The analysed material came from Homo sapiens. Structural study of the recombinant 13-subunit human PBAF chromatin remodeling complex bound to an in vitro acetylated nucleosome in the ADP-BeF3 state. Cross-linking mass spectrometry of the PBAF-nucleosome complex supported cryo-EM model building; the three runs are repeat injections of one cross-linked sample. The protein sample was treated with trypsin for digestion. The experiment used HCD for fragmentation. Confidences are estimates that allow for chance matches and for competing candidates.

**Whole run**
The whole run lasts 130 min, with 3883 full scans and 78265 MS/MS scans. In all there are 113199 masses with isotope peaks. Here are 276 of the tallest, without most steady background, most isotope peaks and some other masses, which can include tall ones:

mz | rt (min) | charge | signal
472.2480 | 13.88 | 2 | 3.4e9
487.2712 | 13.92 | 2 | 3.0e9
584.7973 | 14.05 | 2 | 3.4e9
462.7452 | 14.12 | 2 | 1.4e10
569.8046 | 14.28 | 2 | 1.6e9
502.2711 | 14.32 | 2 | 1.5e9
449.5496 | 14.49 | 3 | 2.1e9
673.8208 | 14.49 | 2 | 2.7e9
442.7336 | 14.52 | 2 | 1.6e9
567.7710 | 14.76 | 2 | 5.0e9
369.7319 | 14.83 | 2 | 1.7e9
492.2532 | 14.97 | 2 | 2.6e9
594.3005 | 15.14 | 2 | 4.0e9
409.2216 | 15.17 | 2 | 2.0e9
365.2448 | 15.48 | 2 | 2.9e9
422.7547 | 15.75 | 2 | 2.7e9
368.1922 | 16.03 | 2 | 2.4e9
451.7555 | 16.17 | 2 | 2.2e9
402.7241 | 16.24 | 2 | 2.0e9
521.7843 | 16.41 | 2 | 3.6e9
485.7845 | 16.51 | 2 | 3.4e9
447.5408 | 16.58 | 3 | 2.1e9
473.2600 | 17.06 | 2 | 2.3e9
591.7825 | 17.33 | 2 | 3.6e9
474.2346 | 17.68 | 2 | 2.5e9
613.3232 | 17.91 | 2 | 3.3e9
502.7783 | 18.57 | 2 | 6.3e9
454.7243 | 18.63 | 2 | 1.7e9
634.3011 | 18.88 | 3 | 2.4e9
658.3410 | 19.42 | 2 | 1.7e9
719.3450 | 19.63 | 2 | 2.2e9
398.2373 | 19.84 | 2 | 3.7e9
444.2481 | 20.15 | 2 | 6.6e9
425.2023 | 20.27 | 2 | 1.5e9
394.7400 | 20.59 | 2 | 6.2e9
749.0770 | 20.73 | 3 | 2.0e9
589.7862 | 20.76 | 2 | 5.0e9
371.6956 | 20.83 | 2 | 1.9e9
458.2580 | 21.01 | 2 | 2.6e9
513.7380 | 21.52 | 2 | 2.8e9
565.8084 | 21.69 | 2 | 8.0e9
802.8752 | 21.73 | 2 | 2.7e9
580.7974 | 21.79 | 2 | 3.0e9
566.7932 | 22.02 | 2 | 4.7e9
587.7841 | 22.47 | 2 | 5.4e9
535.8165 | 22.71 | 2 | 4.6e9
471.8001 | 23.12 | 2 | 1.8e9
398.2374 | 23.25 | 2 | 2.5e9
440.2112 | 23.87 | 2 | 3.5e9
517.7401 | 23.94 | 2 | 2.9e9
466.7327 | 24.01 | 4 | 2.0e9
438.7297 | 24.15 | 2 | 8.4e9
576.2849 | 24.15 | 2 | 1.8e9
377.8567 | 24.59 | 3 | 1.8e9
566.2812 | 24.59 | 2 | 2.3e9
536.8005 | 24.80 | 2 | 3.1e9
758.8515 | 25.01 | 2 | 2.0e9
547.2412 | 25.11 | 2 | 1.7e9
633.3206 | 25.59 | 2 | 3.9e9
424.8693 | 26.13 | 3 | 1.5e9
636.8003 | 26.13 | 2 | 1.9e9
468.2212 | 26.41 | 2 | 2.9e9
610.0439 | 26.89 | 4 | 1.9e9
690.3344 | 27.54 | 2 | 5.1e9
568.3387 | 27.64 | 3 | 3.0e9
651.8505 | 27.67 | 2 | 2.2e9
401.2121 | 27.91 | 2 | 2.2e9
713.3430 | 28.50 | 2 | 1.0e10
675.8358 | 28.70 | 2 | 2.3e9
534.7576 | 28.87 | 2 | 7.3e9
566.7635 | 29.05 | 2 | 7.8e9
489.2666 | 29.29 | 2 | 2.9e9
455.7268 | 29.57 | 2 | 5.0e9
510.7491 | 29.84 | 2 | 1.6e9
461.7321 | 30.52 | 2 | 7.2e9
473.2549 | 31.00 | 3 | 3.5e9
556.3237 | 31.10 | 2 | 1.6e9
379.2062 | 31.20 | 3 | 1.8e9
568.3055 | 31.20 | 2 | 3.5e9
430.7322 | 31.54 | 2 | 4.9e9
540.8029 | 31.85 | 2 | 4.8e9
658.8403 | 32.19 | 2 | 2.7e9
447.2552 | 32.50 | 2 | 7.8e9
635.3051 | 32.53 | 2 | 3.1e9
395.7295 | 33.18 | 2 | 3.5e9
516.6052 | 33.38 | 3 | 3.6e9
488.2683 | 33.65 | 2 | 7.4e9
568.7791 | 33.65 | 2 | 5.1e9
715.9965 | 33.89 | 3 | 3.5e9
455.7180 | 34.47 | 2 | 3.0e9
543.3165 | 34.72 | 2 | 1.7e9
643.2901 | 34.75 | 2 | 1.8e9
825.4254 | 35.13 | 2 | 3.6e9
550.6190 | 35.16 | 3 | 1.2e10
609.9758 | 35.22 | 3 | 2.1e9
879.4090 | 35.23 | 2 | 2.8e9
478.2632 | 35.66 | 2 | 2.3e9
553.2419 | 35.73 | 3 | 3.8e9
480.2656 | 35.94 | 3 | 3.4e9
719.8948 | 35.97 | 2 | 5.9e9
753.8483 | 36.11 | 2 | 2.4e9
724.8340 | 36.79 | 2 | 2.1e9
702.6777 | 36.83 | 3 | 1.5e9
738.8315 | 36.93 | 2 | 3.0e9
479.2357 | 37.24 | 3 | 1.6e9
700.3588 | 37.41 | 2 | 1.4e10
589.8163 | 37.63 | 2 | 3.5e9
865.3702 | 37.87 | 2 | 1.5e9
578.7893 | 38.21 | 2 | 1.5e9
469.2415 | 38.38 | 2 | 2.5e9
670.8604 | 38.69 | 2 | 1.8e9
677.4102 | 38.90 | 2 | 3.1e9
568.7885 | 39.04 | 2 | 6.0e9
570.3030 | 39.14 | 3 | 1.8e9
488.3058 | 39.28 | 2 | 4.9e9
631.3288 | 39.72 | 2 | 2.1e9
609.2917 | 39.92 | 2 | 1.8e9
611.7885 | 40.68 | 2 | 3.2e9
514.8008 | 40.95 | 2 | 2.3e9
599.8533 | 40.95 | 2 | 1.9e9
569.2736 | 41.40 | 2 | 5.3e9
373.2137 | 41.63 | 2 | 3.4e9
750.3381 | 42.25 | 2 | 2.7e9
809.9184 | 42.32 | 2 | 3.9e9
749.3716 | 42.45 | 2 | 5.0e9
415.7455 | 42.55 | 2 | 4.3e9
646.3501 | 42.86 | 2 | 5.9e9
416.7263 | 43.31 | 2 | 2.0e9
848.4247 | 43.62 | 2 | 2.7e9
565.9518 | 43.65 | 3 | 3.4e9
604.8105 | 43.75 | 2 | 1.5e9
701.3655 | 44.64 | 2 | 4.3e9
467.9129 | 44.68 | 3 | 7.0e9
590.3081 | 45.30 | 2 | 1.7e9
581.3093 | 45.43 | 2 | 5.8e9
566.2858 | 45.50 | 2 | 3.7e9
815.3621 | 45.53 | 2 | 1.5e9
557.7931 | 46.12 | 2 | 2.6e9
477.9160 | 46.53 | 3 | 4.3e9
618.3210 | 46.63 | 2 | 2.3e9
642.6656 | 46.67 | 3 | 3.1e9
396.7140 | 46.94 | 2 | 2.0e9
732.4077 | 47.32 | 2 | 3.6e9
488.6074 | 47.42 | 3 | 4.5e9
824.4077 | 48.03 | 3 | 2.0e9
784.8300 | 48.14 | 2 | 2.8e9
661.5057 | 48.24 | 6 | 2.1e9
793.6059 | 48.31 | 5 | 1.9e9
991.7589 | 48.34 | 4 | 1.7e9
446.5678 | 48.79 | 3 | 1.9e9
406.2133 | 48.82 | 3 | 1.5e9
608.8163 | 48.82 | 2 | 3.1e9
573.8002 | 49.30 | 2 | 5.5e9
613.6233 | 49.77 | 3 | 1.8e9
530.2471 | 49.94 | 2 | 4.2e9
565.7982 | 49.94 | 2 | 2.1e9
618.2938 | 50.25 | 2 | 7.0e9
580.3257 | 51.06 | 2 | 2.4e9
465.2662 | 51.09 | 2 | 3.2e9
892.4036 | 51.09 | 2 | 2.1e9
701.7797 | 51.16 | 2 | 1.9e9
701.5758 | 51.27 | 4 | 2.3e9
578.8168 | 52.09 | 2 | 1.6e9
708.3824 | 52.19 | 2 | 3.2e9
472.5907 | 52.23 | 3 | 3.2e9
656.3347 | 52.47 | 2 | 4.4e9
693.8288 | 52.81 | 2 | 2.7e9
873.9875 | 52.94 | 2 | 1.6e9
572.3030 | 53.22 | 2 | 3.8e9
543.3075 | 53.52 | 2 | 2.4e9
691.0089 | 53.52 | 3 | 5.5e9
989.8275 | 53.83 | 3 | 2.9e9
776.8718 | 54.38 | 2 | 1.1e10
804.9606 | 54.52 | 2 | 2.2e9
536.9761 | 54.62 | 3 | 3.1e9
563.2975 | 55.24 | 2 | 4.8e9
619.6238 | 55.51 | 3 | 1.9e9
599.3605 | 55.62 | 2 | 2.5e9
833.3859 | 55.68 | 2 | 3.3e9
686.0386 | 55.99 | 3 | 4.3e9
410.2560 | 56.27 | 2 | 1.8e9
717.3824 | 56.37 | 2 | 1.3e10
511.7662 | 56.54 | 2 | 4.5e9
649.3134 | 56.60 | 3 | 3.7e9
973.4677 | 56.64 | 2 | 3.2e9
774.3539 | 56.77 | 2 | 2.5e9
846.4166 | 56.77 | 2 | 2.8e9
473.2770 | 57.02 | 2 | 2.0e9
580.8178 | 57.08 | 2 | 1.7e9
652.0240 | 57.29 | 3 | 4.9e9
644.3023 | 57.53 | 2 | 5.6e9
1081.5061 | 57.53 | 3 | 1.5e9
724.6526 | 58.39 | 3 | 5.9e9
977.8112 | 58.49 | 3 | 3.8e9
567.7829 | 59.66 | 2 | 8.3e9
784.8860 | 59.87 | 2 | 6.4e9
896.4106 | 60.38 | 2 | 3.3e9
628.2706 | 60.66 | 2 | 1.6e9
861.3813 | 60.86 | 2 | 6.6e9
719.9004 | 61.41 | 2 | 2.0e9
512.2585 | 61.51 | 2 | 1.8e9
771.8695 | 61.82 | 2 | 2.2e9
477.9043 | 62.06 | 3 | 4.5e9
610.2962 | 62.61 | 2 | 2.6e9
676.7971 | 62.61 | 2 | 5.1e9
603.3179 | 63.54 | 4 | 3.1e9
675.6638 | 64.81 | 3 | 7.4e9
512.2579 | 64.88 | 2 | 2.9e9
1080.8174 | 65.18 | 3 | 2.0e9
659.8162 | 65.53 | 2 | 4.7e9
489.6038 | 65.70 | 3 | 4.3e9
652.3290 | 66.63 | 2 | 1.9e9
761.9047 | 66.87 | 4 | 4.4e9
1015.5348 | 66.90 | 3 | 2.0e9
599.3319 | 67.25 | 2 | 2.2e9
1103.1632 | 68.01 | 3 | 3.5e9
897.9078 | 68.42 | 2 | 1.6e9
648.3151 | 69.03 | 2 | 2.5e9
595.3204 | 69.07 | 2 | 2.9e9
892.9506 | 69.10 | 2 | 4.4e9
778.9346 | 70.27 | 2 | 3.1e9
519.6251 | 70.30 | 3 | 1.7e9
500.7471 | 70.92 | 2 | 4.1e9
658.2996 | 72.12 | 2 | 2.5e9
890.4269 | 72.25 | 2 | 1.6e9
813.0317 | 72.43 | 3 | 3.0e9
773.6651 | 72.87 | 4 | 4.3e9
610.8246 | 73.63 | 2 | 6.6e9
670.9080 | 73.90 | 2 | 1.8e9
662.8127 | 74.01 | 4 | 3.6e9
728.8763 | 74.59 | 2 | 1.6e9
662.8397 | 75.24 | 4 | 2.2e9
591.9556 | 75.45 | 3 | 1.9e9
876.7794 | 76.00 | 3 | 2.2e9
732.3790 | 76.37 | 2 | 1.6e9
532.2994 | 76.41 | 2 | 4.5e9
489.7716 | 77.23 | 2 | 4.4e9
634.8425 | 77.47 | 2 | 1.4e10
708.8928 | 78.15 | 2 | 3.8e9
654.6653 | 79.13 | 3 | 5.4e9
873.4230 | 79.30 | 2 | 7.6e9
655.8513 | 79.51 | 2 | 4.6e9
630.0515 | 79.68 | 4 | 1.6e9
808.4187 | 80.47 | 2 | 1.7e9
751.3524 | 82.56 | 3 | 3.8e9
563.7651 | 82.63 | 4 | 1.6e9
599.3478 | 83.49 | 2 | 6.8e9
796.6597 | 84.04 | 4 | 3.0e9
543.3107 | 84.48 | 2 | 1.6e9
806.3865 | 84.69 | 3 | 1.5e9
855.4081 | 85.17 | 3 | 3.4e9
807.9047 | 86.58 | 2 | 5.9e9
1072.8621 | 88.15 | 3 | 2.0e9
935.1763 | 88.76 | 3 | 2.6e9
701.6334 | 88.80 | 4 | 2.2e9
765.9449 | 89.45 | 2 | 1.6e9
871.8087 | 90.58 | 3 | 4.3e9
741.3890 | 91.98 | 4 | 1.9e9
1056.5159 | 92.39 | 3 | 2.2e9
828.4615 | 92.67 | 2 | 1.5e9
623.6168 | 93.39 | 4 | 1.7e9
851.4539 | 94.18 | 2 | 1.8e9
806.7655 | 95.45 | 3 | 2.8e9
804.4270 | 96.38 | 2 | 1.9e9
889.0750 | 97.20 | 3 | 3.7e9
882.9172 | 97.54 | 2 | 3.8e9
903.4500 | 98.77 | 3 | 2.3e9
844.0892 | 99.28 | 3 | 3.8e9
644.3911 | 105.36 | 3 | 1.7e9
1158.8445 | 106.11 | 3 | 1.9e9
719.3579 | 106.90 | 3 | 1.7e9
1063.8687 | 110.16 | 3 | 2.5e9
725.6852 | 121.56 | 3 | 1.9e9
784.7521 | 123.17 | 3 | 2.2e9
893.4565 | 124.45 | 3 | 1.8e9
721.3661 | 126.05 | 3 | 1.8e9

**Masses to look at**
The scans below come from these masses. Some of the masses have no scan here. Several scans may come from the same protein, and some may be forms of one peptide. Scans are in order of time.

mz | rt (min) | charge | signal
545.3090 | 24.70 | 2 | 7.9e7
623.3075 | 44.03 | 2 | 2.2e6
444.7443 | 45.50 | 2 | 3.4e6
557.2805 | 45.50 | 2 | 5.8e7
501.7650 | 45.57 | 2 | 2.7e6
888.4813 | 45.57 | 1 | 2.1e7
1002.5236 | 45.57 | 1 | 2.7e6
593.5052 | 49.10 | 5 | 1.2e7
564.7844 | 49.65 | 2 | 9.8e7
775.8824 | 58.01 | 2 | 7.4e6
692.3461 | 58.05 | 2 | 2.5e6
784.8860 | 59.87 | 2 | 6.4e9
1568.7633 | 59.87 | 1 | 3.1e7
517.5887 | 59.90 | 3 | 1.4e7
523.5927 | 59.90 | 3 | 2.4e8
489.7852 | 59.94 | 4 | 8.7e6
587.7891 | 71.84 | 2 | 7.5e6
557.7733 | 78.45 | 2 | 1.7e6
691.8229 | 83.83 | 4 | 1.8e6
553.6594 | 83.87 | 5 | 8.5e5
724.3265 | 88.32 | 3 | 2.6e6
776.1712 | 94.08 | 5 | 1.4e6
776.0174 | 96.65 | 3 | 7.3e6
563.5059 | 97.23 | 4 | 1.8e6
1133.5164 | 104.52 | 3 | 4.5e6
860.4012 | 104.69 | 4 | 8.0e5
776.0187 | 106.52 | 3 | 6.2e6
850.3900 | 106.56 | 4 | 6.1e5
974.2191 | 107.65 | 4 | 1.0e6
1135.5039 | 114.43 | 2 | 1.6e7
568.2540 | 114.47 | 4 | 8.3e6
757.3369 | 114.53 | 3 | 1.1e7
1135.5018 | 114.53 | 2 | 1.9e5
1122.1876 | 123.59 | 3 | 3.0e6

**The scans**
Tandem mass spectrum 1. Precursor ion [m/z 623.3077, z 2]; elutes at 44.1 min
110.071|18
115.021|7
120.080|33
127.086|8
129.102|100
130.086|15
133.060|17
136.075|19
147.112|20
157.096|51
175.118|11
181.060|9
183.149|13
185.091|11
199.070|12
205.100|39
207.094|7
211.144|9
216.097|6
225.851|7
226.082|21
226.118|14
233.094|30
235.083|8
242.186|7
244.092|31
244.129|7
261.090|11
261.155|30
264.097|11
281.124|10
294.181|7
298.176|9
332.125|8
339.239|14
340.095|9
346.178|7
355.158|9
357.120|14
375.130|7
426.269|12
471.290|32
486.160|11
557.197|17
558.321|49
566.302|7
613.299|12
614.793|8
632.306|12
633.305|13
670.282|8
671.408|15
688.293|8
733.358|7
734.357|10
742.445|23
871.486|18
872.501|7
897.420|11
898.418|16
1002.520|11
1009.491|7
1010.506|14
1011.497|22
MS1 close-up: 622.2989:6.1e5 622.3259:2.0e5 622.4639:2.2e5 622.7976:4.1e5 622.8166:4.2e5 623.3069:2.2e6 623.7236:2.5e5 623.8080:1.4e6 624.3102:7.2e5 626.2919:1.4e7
Possible identities:
1. ENMEAISPLKN (0.99)
Marked peaks:
133.060: y1
216.097: a2
226.082: b2-H2O
244.092: b2
244.129: y2-NH3
261.155: y2
298.176: int. ISP
332.125: int. MEA
339.239: int. PLK
357.120: b3-H2O
375.130: b3
426.269: int. SPLK
471.290: y4
486.160: b4-H2O
557.197: b5-H2O
558.321: y5
614.793: parent-NH3^2
670.282: b6-H2O
671.408: y6
688.293: b6
742.445: y7
871.486: y8
1002.520: y9

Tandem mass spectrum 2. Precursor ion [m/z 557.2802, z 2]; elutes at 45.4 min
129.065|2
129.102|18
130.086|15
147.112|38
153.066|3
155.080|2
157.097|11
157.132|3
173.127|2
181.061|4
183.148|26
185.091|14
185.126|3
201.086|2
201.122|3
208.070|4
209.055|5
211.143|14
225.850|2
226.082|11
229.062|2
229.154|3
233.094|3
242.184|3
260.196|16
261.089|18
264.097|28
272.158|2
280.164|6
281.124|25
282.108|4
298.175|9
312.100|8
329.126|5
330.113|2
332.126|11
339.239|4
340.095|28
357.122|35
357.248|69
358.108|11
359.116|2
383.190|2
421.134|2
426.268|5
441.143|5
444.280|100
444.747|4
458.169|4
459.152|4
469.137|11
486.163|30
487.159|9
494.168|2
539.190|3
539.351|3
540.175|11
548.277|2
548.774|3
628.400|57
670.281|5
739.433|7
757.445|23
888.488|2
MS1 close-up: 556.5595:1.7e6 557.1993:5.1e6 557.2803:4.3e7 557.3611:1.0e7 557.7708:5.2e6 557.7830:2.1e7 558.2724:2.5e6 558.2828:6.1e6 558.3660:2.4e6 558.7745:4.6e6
Possible identities:
1. (-18.01)-ENMEAISPLK (0.70)
Marked peaks:
129.102: y1-H2O
130.086: y1-NH3
147.112: y1
157.097: int. SP-CO
157.132: int. AI-CO
173.127: int. IS-CO
183.148: int. PL-CO
185.091: int. SP
185.126: int. AI
201.086: int. EA
201.122: int. IS
208.070: b2-H2O
209.055: b2-NH3
211.143: int. PL
226.082: b2
233.094: int. ME-CO
242.184: y2-H2O
260.196: y2
261.089: int. ME
272.158: int. AIS
280.164: int. ISP-H2O
298.175: int. ISP
329.126: a3
332.126: int. MEA
339.239: y3-H2O
340.095: b3-NH3
357.122: b3
357.248: y3
426.268: y4-H2O
444.280: y4
444.747: y8^2
458.169: a4
469.137: b4-NH3
486.163: b4
539.190: b5-H2O
539.351: y5-H2O
540.175: b5-NH3
548.277: parent-H2O^2
548.774: parent-NH3^2
628.400: y6
670.281: b6
739.433: y7-H2O
757.445: y7
888.488: y8

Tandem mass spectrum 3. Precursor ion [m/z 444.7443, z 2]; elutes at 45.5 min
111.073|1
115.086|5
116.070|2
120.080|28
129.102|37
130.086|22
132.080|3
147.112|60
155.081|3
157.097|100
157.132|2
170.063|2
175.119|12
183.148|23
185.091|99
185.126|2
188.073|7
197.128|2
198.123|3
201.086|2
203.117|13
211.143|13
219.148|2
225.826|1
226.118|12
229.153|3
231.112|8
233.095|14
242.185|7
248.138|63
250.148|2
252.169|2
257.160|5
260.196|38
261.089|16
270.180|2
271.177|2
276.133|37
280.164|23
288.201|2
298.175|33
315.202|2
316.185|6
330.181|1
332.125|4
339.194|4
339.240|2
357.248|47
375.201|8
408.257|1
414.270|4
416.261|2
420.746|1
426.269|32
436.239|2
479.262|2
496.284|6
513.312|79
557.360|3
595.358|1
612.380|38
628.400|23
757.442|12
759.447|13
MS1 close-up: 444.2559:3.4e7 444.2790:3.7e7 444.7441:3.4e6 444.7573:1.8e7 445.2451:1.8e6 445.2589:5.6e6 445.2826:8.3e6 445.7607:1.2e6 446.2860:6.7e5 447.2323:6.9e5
Possible identities:
1. MEAISPLK (0.99)
Marked peaks:
129.102: y1-H2O
130.086: y1-NH3
147.112: y1
233.095: a2
242.185: y2-H2O
260.196: y2
261.089: b2
270.180: y5-H2O^2
280.164: int. ISP-H2O
298.175: int. ISP
332.125: b3
339.240: y3-H2O
357.248: y3
426.269: y4-H2O
557.360: y5
628.400: y6
757.442: y7

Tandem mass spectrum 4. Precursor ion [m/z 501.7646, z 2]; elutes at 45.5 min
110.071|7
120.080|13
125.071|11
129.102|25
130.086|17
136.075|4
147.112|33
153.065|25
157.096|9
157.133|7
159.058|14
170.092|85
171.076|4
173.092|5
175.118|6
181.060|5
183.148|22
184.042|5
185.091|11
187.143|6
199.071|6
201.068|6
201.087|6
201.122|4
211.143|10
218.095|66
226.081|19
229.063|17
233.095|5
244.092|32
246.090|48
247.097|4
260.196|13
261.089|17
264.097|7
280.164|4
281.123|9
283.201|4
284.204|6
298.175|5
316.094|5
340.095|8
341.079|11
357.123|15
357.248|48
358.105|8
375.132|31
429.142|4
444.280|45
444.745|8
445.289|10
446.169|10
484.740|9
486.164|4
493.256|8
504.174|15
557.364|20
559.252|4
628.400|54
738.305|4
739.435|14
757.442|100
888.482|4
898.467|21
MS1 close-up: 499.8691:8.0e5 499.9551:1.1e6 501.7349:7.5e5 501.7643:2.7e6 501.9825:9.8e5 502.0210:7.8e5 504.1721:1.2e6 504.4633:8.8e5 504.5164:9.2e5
Against scan 3, the neutral mass is about 114.04 Da heavier. Shared peaks include scan 3's y1, y2, y3, y5, y6 and y7. Moved by the same mass: that scan's b2 to 375.132 (b3 here), b3 to 446.169 (b4 here).
Possible identities:
1. NMEAISPLK (0.99)
Marked peaks:
129.102: y1-H2O
130.086: y1-NH3
147.112: y1
157.096: int. SP-CO
173.092: int. EA-CO
183.148: int. PL-CO
185.091: int. SP
201.087: int. EA
201.122: int. IS
211.143: int. PL
218.095: a2
229.063: b2-NH3
233.095: int. ME-CO
246.090: b2
260.196: y2
261.089: int. ME
280.164: int. ISP-H2O
298.175: int. ISP
357.123: b3-H2O
357.248: y3
358.105: b3-NH3
375.132: b3
429.142: b4-NH3
444.280: y4
444.745: y8^2
446.169: b4
493.256: parent-NH3^2
557.364: y5
559.252: b5
628.400: y6
739.435: y7-H2O
757.442: y7
888.482: y8

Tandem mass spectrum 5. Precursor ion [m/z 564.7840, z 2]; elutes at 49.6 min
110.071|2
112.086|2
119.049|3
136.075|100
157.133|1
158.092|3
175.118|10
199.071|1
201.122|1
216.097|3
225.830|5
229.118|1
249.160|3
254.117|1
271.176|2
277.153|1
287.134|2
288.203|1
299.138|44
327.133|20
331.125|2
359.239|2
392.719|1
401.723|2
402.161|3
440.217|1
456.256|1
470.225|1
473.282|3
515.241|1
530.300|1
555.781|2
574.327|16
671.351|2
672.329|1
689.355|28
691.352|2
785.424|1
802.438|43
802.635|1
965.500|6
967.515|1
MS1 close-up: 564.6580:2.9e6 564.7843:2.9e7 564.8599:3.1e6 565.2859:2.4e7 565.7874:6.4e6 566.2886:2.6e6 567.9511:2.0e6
Possible identities:
1. YYIDTNALR (0.99)
Marked peaks:
112.086: imm(R-NH3)
136.075: imm(Y)
158.092: y1-NH3
175.118: y1
201.122: int. ID-CO
216.097: int. TN
229.118: int. ID
249.160: int. YI-CO
271.176: y2-NH3
277.153: int. YI
287.134: int. TNA
288.203: y2
299.138: a2
327.133: b2
331.125: int. DTN
359.239: y3
392.719: y7-H2O^2
401.723: y7^2
402.161: int. DTNA
440.217: b3
456.256: y4-NH3
473.282: y4
555.781: parent-H2O^2
574.327: y5
671.351: y6-H2O
672.329: y6-NH3
689.355: y6
802.438: y7
965.500: y8

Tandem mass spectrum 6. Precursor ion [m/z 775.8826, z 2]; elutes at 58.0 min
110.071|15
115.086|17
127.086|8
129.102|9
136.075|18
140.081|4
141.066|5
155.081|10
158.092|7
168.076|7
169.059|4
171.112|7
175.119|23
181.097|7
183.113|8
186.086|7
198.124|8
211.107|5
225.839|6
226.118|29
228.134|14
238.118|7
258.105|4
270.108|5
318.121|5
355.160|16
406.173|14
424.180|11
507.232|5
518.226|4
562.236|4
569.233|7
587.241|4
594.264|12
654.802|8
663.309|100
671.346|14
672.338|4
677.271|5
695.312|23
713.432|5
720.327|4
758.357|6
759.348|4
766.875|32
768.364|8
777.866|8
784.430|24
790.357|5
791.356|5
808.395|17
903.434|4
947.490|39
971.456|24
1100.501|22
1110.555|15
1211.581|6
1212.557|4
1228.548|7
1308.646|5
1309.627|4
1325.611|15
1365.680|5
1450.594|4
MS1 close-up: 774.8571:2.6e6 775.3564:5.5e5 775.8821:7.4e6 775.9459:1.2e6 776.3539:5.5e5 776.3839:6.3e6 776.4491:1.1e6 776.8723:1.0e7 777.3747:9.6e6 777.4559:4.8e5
Possible identities:
1. QGGPTYYID(-18.01)TNALR (0.45)
2. QGGPTYYIDT(-18.01)NALR (0.40)
Marked peaks (first sequence):
136.075: imm(Y)
158.092: a2
168.076: b2-H2O
169.059: b2-NH3
175.119: y1
186.086: b2
424.180: b5-NH3
587.241: b6-NH3
671.346: y6
766.875: parent-H2O^2
784.430: y7
947.490: y8
1110.555: y9
1308.646: y11
1365.680: y12

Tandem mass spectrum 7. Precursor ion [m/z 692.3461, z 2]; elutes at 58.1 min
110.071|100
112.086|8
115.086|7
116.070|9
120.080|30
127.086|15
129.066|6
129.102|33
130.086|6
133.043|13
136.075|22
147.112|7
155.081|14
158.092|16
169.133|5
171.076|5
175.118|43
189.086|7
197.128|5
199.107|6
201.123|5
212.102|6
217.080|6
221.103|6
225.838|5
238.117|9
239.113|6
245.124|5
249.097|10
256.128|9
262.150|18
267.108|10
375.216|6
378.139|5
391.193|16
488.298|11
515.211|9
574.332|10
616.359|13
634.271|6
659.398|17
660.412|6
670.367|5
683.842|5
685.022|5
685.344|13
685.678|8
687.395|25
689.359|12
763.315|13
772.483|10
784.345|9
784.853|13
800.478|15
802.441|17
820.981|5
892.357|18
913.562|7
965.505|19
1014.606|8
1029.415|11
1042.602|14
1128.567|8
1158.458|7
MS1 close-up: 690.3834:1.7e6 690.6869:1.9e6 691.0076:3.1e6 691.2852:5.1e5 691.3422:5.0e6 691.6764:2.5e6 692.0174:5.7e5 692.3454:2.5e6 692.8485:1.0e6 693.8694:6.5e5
Against scan 5, the neutral mass is about 255.12 Da heavier. Recurring here: that scan's y1, y5, y6, y7 and y8.
Possible identities:
1. GPTYYIDTNALR (0.99)
Marked peaks:
112.086: imm(R-NH3)
127.086: a2
136.075: imm(Y)
155.081: b2
158.092: y1-NH3
175.118: y1
238.117: b3-H2O
256.128: b3
574.332: y5
683.842: parent-NH3^2
689.359: y6
802.441: y7
965.505: y8
1128.567: y9

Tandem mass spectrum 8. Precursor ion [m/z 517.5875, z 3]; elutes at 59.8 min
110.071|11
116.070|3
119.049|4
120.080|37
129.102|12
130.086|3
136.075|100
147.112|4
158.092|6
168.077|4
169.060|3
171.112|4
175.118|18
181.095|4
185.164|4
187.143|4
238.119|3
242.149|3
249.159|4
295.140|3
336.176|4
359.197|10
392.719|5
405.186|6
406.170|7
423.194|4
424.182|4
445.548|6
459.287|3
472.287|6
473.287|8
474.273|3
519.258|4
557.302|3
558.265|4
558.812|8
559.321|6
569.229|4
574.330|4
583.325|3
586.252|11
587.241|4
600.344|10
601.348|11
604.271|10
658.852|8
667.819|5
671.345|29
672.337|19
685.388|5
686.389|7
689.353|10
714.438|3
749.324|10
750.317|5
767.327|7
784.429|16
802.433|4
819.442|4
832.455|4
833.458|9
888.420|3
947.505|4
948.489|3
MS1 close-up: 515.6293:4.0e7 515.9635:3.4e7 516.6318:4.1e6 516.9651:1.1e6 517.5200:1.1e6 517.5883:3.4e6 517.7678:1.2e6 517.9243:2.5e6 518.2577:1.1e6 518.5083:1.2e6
Possible identities:
1. QGGPTYYID(-18.01)TNALR (0.40)
Marked peaks:
136.075: imm(Y)
158.092: a2
168.077: b2-H2O
169.060: b2-NH3
175.118: y1
336.176: y6^2
392.719: y7^2
423.194: b5-H2O
424.182: b5-NH3
473.287: y4
557.302: y5-NH3
574.330: y5
587.241: b6-NH3
604.271: b6
671.345: y6
749.324: b7-H2O
767.327: b7
784.429: y7

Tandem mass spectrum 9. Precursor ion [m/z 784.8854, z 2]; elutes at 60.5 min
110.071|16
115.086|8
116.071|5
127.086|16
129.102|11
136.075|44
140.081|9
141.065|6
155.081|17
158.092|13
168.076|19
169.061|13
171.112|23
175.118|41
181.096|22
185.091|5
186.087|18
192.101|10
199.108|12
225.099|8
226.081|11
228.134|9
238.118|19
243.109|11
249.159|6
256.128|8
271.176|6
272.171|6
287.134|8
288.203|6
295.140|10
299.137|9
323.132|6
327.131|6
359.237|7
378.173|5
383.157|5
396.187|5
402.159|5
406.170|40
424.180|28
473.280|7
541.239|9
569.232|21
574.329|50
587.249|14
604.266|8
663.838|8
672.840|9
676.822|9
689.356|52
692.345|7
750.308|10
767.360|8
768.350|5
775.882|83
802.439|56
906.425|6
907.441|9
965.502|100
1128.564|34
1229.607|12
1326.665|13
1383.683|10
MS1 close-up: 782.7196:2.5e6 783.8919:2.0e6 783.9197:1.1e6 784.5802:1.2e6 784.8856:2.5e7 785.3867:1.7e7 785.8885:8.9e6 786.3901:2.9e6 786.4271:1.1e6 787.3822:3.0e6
Compared with scan 7, this peptide measures about 185.08 Da heavier. Recurring here: scan 7's y1, y5, y6, y7, y8 and y9.
Possible identities:
1. QGGPTYYIDTNALR (0.99)
Marked peaks:
127.086: int. GP-CO
136.075: imm(Y)
155.081: int. GP
158.092: a2
168.076: b2-H2O
169.061: b2-NH3
171.112: int. PT-CO
175.118: y1
181.096: int. PT-H2O
186.087: b2
199.108: int. PT
225.099: b3-H2O
226.081: b3-NH3
238.118: int. GPT-H2O
243.109: b3
256.128: int. GPT
271.176: y2-NH3
287.134: int. TNA
288.203: y2
299.137: int. YY-CO
323.132: b4-NH3
327.131: int. YY
359.237: y3
402.159: int. DTNA
424.180: b5-NH3
473.280: y4
574.329: y5
587.249: b6-NH3
604.266: b6
663.838: y11^2
689.356: y6
692.345: y12^2
750.308: b7-NH3
775.882: parent-H2O^2
802.439: y7
965.502: y8
1128.564: y9
1229.607: y10
1326.665: y11
1383.683: y12

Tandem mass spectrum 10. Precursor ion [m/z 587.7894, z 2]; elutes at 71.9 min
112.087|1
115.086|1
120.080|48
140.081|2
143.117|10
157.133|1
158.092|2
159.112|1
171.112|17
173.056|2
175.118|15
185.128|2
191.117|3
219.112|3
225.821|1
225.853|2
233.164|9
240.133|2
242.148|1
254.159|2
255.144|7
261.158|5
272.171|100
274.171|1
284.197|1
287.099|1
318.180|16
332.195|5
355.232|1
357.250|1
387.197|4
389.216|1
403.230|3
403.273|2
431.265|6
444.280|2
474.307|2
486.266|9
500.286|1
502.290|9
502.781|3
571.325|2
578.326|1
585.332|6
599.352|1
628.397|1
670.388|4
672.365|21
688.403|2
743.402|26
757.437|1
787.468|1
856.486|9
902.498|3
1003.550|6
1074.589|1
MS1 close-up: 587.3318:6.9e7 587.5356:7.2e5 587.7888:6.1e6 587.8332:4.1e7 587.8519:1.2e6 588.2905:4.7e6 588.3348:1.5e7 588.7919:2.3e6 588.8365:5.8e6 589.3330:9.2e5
Possible identities:
1. (+43.01)-ENMEAISPLK (0.40)
Marked peaks:
173.056: b1
287.099: b2
357.250: y3
444.280: y4
628.397: y6
757.437: y7

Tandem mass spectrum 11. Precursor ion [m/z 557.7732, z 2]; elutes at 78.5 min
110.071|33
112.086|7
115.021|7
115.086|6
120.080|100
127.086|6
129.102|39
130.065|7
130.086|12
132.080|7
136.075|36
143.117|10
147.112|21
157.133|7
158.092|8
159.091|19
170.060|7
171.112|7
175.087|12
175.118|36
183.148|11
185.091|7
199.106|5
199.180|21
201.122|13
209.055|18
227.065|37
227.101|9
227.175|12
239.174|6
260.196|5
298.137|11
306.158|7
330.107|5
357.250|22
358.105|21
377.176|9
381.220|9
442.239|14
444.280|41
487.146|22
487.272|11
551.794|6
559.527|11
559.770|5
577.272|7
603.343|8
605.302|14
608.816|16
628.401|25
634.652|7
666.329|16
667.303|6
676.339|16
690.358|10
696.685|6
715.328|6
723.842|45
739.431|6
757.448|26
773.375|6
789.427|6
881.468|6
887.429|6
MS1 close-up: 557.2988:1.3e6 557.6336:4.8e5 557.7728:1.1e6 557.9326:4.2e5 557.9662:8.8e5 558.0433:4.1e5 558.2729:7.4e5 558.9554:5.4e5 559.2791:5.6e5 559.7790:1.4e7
Compared with scan 4, the neutral mass is about 112.02 Da heavier. Shared peaks include scan 4's y1, y2, y3, y4, y6 and y7. Shifted by that mass: that scan's b2 to 358.105 (b3 here), b3 to 487.146 (b4 here).
Possible identities:
1. EN(-17.03)MEAISPLK (0.75)
Marked peaks:
129.102: y1-H2O
130.086: y1-NH3
147.112: y1
209.055: b2-H2O
227.065: b2
260.196: y2
330.107: a3
357.250: y3
358.105: b3
444.280: y4
487.146: b4
628.401: y6
739.431: y7-H2O
757.448: y7

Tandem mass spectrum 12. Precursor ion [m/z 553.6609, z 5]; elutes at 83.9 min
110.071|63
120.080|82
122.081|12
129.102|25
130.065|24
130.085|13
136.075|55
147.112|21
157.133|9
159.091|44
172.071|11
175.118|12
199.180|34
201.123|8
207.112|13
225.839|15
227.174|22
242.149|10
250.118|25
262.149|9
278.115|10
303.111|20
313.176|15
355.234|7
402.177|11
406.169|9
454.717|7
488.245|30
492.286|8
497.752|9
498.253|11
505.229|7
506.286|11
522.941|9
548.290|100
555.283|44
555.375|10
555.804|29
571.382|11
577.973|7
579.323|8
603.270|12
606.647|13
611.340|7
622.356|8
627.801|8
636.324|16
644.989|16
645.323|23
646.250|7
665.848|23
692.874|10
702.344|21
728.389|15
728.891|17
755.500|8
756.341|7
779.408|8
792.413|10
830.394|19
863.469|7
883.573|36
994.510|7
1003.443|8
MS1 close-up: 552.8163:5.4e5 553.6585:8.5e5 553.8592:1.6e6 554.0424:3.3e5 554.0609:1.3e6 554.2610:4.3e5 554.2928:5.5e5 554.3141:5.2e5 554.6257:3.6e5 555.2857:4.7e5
Possible identities:
1. NGMVEDWDSFQAILDHTYKMHVK (0.99)
Marked peaks:
110.071: imm(H)
120.080: imm(F)
129.102: y1-H2O
130.085: y1-NH3
136.075: imm(Y)
147.112: y1
159.091: imm(W)
172.071: b2
303.111: b3
313.176: y5-NH3^2
402.177: b4
606.647: y15^3
636.324: y10^2
644.989: y16^3
645.323: y16^3 isotope
646.250: b6
692.874: y11^2
728.389: y12^2
728.891: y12^2 isotope
792.413: y13^2

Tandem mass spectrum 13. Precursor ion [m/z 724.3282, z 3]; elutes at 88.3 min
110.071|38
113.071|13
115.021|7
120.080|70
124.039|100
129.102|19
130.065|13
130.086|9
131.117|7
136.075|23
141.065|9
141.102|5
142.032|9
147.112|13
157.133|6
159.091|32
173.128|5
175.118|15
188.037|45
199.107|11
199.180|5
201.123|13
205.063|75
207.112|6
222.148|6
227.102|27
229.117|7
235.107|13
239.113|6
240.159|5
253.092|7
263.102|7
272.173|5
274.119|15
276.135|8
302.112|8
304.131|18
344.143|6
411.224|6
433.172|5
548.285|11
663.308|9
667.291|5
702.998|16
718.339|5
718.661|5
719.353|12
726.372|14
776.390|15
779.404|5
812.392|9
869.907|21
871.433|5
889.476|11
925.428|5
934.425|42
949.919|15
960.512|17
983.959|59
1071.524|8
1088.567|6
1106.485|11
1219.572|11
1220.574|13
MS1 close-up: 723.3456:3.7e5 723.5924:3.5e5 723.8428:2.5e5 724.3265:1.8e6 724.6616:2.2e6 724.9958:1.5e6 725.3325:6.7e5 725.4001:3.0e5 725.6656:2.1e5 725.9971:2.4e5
Possible identities:
1. GM(+15.99)VEDWDSFQAILDHTYK (0.99)
Marked peaks:
110.071: imm(H)
120.080: imm(F)
129.102: y1-H2O
130.086: y1-NH3
136.075: imm(Y)
141.065: b2-CH4SO
147.112: y1
159.091: imm(W)
201.123: int. VE-CO
205.063: b2
207.112: int. SF-CO
229.117: int. VE
235.107: int. SF
239.113: int. HT
253.092: int. DH
274.119: int. DW-CO
276.135: a3
302.112: int. DW
304.131: b3
344.143: int. VED
411.224: y3
433.172: b4
548.285: y4
663.308: y5
702.998: parent-CH4SO^3
719.353: y12^2
776.390: y6
812.392: y13^2
869.907: y14^2
889.476: y7
925.428: y15-H2O^2
934.425: y15^2
960.512: y8
983.959: y16^2
1088.567: y9

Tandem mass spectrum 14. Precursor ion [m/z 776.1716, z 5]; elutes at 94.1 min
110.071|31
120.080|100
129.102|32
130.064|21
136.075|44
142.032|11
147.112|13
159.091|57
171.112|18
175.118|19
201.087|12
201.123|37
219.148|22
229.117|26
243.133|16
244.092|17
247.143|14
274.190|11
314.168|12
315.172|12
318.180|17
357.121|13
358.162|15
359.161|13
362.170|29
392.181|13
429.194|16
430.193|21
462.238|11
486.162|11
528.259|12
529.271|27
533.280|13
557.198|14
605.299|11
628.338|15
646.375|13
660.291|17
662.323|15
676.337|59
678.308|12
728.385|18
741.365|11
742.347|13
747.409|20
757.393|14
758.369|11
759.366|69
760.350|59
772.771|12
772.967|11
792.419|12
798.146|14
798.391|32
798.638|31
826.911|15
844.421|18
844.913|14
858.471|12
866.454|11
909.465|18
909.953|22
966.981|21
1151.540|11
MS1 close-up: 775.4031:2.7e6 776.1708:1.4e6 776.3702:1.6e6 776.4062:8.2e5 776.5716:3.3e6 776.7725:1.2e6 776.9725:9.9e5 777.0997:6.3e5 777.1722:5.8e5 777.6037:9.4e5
Against scan 12, the neutral mass is about 1112.55 Da heavier. Recurring here: scan 12's y1, y12^2 and y13^2.
Possible identities:
1. ENMEAISPLKNGMVEDWDSFQAILDHTYKMHVK (0.60)
Marked peaks:
110.071: imm(H)
120.080: imm(F)
129.102: y1-H2O
136.075: imm(Y)
147.112: y1
159.091: imm(W)
244.092: b2
314.168: int. EAI
357.121: b3-H2O
486.162: b4-H2O
557.198: b5-H2O
605.299: b11-H2O^2
728.385: y12^2
772.771: parent-NH3^5
772.967: parent-NH3^5 isotope
792.419: y13^2
909.465: y15^2
966.981: y16^2

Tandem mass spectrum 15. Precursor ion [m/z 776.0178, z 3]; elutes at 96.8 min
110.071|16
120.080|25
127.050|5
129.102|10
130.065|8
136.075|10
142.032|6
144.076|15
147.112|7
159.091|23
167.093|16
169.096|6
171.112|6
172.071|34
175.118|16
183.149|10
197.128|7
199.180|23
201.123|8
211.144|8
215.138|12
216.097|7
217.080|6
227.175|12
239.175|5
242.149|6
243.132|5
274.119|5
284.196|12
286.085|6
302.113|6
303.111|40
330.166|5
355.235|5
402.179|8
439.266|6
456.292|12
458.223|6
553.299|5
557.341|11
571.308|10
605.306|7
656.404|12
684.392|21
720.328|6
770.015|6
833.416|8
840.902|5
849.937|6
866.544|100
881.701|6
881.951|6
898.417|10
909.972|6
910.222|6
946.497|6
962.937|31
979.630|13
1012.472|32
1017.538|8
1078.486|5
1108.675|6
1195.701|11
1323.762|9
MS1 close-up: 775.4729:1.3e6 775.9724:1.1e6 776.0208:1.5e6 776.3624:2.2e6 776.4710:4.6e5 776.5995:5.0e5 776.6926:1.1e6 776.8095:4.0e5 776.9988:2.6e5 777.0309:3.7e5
Compared with scan 12, this peptide measures about 438.24 Da lighter. Recurring here: scan 12's b2, b3, b4 and y1.
Possible identities:
1. NGMVEDWDSFQAILDH(+57.02)TYK (0.70)
Marked peaks:
110.071: imm(H)
120.080: imm(F)
129.102: y1-H2O
136.075: imm(Y)
144.076: a2
147.112: y1
159.091: imm(W)
172.071: b2
286.085: b3-NH3
303.111: b3
402.179: b4
605.306: y4
720.328: y5
770.015: parent-H2O^3
833.416: y6
840.902: y13^2
898.417: y14^2
946.497: y7
962.937: y15^2
1012.472: y16^2
1017.538: y8

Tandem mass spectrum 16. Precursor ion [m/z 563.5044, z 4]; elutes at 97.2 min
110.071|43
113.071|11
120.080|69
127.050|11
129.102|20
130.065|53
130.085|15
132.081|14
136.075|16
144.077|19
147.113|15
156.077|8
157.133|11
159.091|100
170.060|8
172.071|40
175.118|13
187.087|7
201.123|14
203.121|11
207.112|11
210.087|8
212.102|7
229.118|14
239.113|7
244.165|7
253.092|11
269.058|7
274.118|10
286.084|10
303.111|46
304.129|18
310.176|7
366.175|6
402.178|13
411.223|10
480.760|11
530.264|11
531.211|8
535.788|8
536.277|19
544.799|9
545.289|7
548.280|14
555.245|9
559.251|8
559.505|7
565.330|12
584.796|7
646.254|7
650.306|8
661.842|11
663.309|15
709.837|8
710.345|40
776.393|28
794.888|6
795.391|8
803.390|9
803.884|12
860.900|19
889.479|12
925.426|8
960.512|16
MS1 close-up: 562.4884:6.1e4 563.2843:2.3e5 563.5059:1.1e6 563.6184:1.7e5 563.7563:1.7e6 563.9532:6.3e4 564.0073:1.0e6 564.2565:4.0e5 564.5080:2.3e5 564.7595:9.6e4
Compared with scan 12, the neutral mass is about 513.28 Da lighter. Shared peaks include that scan's b2, b3, b4, b6 and y1.
Possible identities:
1. NGMVEDWD(-18.01)SFQAILDHTYK (0.80)
2. NGMVEDWDS(-18.01)FQAILDHTYK (0.05)
Marked peaks (first sequence):
110.071: imm(H)
120.080: imm(F)
129.102: y1-H2O
130.085: y1-NH3
136.075: imm(Y)
144.077: a2
147.113: y1
159.091: imm(W)
172.071: b2
201.123: int. VE-CO
229.118: int. VE
239.113: int. HT
253.092: int. DH
286.084: b3-NH3
303.111: b3
310.176: y2
366.175: int. LDH
402.178: b4
411.223: y3
480.760: y8^2
535.788: y9-H2O^2
536.277: y9-NH3^2
548.280: y4
559.251: parent-NH3^4
559.505: parent-NH3^4 isotope
646.254: b6
650.306: y16^3
661.842: y11^2
663.309: y5
710.345: y12^2
776.393: y6
803.390: y13^2
860.900: y14^2
889.479: y7
925.426: y15^2
960.512: y8

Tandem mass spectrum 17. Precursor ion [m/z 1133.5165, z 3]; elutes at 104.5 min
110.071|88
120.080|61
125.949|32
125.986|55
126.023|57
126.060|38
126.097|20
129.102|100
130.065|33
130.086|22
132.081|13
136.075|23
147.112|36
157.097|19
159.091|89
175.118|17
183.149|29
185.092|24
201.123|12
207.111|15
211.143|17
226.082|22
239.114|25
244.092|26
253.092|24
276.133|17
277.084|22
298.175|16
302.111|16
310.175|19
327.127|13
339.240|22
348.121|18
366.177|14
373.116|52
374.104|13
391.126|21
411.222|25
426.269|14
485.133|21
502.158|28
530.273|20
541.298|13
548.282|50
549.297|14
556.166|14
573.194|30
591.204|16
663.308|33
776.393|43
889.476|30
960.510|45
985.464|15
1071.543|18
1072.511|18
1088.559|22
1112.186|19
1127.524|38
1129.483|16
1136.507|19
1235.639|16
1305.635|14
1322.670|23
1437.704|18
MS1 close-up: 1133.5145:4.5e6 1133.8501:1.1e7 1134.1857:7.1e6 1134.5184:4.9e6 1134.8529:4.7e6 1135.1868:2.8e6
Against scan 13, this peptide measures about 1227.56 Da heavier. Shared peaks include that scan's y1, y3, y4, y5, y6, y7 and y8.
Possible identities:
1. ENM(+15.99)EAISPLKN(+0.98)GMVEDWDSFQAILDHTYK (0.90)
Marked peaks:
110.071: imm(H)
120.080: imm(F)
129.102: y1-H2O
130.086: y1-NH3
136.075: imm(Y)
147.112: y1
157.097: int. SP-CO
159.091: imm(W)
183.149: int. PL-CO
185.092: int. SP
201.123: int. IS
211.143: int. PL
226.082: b2-H2O
239.114: int. HT
244.092: b2
253.092: int. DH
276.133: int. FQ
277.084: int. M(+15.99)E
298.175: int. ISP
302.111: int. DW
310.175: y2
327.127: b3-CH4SO
339.240: int. PLK
348.121: int. M(+15.99)EA
366.177: int. LDH
373.116: b3-H2O
374.104: b3-NH3
391.126: b3
411.222: y3
426.269: int. SPLK
502.158: b4-H2O
530.273: y4-H2O
548.282: y4
573.194: b5-H2O
591.204: b5
663.308: y5
776.393: y6
889.476: y7
960.510: y8
1071.543: y9-NH3
1112.186: parent-CH4SO^3
1127.524: parent-H2O^3
1235.639: y10
1305.635: y11-NH3
1322.670: y11
1437.704: y12

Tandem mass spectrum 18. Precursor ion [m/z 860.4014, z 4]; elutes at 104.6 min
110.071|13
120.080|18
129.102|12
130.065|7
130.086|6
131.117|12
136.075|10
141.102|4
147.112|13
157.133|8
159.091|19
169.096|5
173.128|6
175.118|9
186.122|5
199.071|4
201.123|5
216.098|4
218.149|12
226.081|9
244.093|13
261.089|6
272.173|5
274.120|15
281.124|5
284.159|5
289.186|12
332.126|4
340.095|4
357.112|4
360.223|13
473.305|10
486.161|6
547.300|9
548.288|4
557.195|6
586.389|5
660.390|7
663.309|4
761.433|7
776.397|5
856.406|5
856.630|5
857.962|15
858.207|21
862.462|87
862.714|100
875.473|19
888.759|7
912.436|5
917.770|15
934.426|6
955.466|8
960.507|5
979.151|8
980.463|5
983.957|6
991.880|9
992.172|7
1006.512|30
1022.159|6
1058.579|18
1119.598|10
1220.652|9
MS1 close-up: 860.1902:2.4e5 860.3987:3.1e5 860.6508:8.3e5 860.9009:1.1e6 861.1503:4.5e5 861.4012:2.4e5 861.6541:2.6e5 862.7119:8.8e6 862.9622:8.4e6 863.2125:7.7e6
Relative to scan 17, the neutral mass is about 40.05 Da heavier. Recurring here: that scan's b2, y1, y4, y5, y6 and y8.
Possible identities:
1. ENMEAISPLK(+57.02)NGMVEDWDSFQAILDHTYK (0.55)
2. ENMEAISPLKNGM(+57.02)VEDWDSFQAILDHTYK (0.15)
Marked peaks (first sequence):
110.071: imm(H)
120.080: imm(F)
129.102: y1-H2O
130.086: y1-NH3
136.075: imm(Y)
147.112: y1
159.091: imm(W)
216.098: a2
226.081: b2-H2O
244.093: b2
332.126: int. MEA
486.161: b4-H2O
548.288: y4
557.195: b5-H2O
663.309: y5
776.397: y6
856.406: y21^3
888.759: y22^3
917.770: y23^3
934.426: y15^2
955.466: y24^3
960.507: y8
979.151: y25^3
983.957: y16^2
1022.159: y26^3

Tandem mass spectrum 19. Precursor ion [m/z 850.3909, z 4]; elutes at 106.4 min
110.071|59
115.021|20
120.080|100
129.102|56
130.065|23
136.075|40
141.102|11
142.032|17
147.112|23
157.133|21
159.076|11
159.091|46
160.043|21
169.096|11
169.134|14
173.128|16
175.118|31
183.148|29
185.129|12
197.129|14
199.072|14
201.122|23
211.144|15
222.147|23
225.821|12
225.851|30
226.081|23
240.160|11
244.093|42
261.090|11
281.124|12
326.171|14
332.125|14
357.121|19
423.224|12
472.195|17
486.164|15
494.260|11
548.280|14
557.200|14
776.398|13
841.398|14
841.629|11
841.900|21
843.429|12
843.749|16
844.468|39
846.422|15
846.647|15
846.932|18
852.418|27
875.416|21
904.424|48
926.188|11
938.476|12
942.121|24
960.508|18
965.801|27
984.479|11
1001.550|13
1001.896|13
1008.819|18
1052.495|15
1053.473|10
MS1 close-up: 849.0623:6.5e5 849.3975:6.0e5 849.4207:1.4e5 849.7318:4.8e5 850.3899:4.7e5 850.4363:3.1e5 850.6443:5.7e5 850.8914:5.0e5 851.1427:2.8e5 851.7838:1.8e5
The same neutral mass as scan 17, at another charge, but 2 min later. A modification may sit on another residue here, which would move the fragments between the two sites. Shared peaks include that scan's b2, y1, y4, y6 and y8.
Possible identities:
1. ENMEAISPLKN(+0.98)GM(+15.99)VEDWDSFQAILDHTYK (0.65)
Marked peaks:
110.071: imm(H)
120.080: imm(F)
129.102: y1-H2O
136.075: imm(Y)
147.112: y1
157.133: int. AI-CO
159.091: imm(W)
173.128: int. IS-CO
183.148: int. PL-CO
185.129: int. AI
201.122: int. IS
211.144: int. PL
226.081: b2-H2O
244.093: b2
261.090: int. ME
332.125: int. MEA
357.121: b3-H2O
486.164: b4-H2O
548.280: y4
557.200: b5-H2O
776.398: y6
875.416: y22^3
904.424: y23^3
942.121: y24^3
960.508: y8
965.801: y25^3
1008.819: y26^3
1052.495: y27^3

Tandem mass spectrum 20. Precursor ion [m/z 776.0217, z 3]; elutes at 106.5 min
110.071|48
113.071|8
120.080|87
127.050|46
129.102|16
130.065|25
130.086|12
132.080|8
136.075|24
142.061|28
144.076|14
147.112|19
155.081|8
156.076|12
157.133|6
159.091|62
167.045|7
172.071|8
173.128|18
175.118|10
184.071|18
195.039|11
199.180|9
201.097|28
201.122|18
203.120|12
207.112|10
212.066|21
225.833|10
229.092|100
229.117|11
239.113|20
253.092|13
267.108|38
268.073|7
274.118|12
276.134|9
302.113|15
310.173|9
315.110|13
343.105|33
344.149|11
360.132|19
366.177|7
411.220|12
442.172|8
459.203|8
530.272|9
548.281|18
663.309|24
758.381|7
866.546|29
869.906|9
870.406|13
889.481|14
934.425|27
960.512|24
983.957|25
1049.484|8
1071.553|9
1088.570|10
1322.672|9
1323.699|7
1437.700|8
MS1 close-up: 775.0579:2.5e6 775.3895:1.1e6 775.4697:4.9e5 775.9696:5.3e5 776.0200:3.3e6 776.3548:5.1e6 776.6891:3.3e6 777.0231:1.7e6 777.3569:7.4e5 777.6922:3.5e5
Against scan 13, this peptide measures about 155.08 Da heavier. Shared peaks include scan 13's y4, y5, y7, y8, y9, y14^2, y15^2 and y16^2. Shifted by that mass: scan 13's b3 to 459.203 (b4 here).
Possible identities:
1. (+57.02)-NGMVEDWDSFQAILDHTYK (0.80)
Marked peaks:
110.071: imm(H)
120.080: imm(F)
129.102: y1-H2O
130.086: y1-NH3
136.075: imm(Y)
144.076: a1
147.112: y1
159.091: imm(W)
172.071: b1
201.097: a2
201.122: int. VE-CO
212.066: b2-NH3
229.092: b2
229.117: int. VE
239.113: int. HT
253.092: int. DH
274.118: int. DW-CO
276.134: int. FQ
302.113: int. DW
310.173: y2
343.105: b3-NH3
360.132: b3
366.177: int. LDH
411.220: y3
442.172: b4-NH3
459.203: b4
530.272: y4-H2O
548.281: y4
663.309: y5
758.381: y6-H2O
869.906: y14^2
870.406: y14^2 isotope
889.481: y7
934.425: y15^2
960.512: y8
983.957: y16^2
1049.484: y17^2
1071.553: y9-NH3
1088.570: y9
1322.672: y11
1437.700: y12

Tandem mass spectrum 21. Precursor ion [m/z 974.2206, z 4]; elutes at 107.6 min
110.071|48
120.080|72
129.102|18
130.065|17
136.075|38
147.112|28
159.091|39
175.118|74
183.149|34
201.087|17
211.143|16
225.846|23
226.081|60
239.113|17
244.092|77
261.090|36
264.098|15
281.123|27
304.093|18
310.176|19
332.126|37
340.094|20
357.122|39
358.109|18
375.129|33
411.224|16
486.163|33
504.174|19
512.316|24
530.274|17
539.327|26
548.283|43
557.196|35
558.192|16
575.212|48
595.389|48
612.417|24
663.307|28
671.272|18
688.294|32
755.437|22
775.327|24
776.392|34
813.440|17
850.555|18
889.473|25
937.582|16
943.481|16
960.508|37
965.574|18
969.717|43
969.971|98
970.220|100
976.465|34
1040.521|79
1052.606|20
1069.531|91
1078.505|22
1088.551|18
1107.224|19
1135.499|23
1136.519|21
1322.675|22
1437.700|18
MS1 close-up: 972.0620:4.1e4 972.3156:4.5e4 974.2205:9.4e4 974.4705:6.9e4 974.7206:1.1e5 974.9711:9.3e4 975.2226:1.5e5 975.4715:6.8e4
Possible identities:
1. ENMEAISPLKNGMVEDWDSFQAILDHTYKM(+15.99)HVK selected as M+1 (0.55)
2. ENMEAISPLKN(+0.98)GMVEDWDSFQAILDHTYKM(+15.99)HVK (0.30)
Marked peaks (first sequence):
110.071: imm(H)
120.080: imm(F)
129.102: y1-H2O
136.075: imm(Y)
147.112: y1
159.091: imm(W)
226.081: b2-H2O
244.092: b2
332.126: int. MEA
357.122: b3-H2O
358.109: b3-NH3
375.129: b3
411.224: y6^2
486.163: b4-H2O
504.174: b4
530.274: y4
548.283: b10-H2O^2
557.196: b5-H2O
575.212: b5
671.272: b6-NH3
688.294: b6
775.327: b7

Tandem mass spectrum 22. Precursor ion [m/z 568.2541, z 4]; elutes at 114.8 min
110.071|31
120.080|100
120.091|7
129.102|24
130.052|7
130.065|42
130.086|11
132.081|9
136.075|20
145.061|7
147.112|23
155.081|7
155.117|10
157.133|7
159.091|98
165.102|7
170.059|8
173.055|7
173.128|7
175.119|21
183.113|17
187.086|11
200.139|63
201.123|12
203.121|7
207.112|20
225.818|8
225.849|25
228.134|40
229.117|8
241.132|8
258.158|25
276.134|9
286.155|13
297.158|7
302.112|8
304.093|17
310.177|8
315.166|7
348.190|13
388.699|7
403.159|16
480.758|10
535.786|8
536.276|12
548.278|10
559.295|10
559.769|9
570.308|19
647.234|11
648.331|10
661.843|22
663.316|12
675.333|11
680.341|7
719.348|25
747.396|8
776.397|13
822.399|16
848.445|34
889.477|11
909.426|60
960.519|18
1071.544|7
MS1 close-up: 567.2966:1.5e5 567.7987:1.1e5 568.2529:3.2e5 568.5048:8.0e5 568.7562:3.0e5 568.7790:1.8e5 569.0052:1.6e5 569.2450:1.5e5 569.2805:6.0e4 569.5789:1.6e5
Against scan 17, the neutral mass is about 1128.54 Da lighter. Shared peaks include that scan's y1, y2, y4, y5, y6, y7 and y8.
Possible identities:
1. N(+0.98)GMVEDWDSFQAILDHTYK (0.98)
Marked peaks:
110.071: imm(H)
120.080: imm(F)
129.102: y1-H2O
130.086: y1-NH3
136.075: imm(Y)
145.061: a2
147.112: y1
159.091: imm(W)
173.055: b2
201.123: int. VE-CO
229.117: int. VE
276.134: int. FQ
302.112: int. DW
304.093: b3
310.177: y2
388.699: y6^2
403.159: b4
480.758: y8^2
535.786: y9-H2O^2
536.276: y9-NH3^2
548.278: y4
647.234: b6
661.843: y11^2
663.316: y5
719.348: y12^2
776.397: y6
889.477: y7
960.519: y8
1071.544: y9-NH3

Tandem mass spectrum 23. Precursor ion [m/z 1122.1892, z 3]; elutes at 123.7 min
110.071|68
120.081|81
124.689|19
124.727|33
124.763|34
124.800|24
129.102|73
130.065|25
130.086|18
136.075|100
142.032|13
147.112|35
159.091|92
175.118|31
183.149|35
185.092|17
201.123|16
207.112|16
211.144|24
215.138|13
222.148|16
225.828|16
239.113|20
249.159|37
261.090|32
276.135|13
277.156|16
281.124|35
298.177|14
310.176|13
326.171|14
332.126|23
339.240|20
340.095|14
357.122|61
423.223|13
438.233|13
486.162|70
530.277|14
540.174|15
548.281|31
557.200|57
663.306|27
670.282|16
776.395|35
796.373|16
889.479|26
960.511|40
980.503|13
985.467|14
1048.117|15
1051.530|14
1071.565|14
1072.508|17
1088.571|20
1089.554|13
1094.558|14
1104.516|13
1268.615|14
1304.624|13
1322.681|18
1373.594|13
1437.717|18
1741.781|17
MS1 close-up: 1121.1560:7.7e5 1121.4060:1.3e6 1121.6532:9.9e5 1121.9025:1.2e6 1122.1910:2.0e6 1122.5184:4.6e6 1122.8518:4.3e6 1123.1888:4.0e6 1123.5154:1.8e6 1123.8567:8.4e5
Possible identities:
1. ENMEAISPLKN(-17.03)GMVEDWDSFQAILDHTYK (0.35)
Marked peaks:
110.071: imm(H)
120.081: imm(F)
129.102: y1-H2O
130.086: y1-NH3
136.075: imm(Y)
147.112: y1
159.091: imm(W)
183.149: int. PL-CO
185.092: int. SP
201.123: int. IS
211.144: int. PL
239.113: int. HT
261.090: int. ME
276.135: int. FQ
298.177: int. ISP
310.176: y2
332.126: int. MEA
339.240: int. PLK
357.122: b3-H2O
486.162: b4-H2O
530.277: y4-H2O
548.281: y4
557.200: b5-H2O
663.306: y5
670.282: b6-H2O
776.395: y6
889.479: y7
960.511: y8
985.467: b9
1071.565: y9-NH3
1088.571: y9
1322.681: y11
1437.717: y12
1741.781: b16

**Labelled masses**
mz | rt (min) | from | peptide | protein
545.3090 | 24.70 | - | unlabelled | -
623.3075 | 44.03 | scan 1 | ENMEAISPLKN | ACTL6A
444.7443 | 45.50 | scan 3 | MEAISPLK | ACTL6A
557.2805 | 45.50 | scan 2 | (-18.01)-ENMEAISPLK (uncertain) | ACTL6A, if the peptide is right
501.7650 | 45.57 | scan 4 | NMEAISPLK | ACTL6A
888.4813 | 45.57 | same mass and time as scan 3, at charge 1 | MEAISPLK | ACTL6A
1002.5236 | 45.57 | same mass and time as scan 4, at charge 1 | NMEAISPLK | ACTL6A
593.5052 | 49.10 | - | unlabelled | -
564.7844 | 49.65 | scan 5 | YYIDTNALR | ACTL6A
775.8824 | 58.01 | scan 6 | QGGPTYYID(-18.01)TNALR (site uncertain) | ACTL6A
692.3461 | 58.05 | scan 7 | GPTYYIDTNALR | ACTL6A
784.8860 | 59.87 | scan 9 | QGGPTYYIDTNALR | ACTL6A
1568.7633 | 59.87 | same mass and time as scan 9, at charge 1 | QGGPTYYIDTNALR | ACTL6A
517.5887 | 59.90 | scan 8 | QGGPTYYID(-18.01)TNALR (only a guess) | ACTL6A, if the peptide is right
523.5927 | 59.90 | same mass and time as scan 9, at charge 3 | QGGPTYYIDTNALR | ACTL6A
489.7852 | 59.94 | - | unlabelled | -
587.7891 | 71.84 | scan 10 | (+43.01)-ENMEAISPLK (only a guess) | ACTL6A, if the peptide is right
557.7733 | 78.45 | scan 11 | EN(-17.03)MEAISPLK (uncertain) | ACTL6A, if the peptide is right
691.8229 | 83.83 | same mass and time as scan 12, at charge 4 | NGMVEDWDSFQAILDHTYKMHVK | ACTL6A
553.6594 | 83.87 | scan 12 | NGMVEDWDSFQAILDHTYKMHVK | ACTL6A
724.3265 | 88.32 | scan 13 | GM(+15.99)VEDWDSFQAILDHTYK | ACTL6A
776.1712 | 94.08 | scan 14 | ENMEAISPLKNGMVEDWDSFQAILDHTYKMHVK (uncertain) | ACTL6A, if the peptide is right
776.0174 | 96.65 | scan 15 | NGMVEDWDSFQAILDH(+57.02)TYK (uncertain) | ACTL6A, if the peptide is right
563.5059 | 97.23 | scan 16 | NGMVEDWD(-18.01)SFQAILDHTYK (site uncertain) | ACTL6A
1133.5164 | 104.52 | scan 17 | ENM(+15.99)EAISPLKN(+0.98)GMVEDWDSFQAILDHTYK | ACTL6A
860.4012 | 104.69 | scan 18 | ENMEAISPLK(+57.02)NGMVEDWDSFQAILDHTYK (uncertain) | ACTL6A, if the peptide is right
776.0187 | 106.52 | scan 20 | (+57.02)-NGMVEDWDSFQAILDHTYK (uncertain) | ACTL6A, if the peptide is right
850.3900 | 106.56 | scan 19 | ENMEAISPLKN(+0.98)GM(+15.99)VEDWDSFQAILDHTYK (uncertain) | ACTL6A, if the peptide is right
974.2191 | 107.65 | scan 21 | ENMEAISPLKNGMVEDWDSFQAILDHTYKM(+15.99)HVK selected as M+1 (uncertain) | ACTL6A
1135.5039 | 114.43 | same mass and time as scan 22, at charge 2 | N(+0.98)GMVEDWDSFQAILDHTYK | ACTL6A
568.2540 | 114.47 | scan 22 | N(+0.98)GMVEDWDSFQAILDHTYK | ACTL6A
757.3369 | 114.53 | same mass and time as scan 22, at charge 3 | N(+0.98)GMVEDWDSFQAILDHTYK | ACTL6A
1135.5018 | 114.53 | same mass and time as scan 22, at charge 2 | N(+0.98)GMVEDWDSFQAILDHTYK | ACTL6A
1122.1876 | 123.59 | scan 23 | ENMEAISPLKN(-17.03)GMVEDWDSFQAILDHTYK (only a guess) | ACTL6A, if the peptide is right

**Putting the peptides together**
- Scans 1, 3, 4, 5, 6, 7, 9, 12, 13, 16, 17, 21 and 22: 11 peptides of Actin-like protein 6A (ACTL6A, O96019). These scans cover residues 63-76 and 80-112 of its 429 residues. Scans 2, 8, 10, 11, 14, 15, 18, 19, 20 and 23 may belong here too.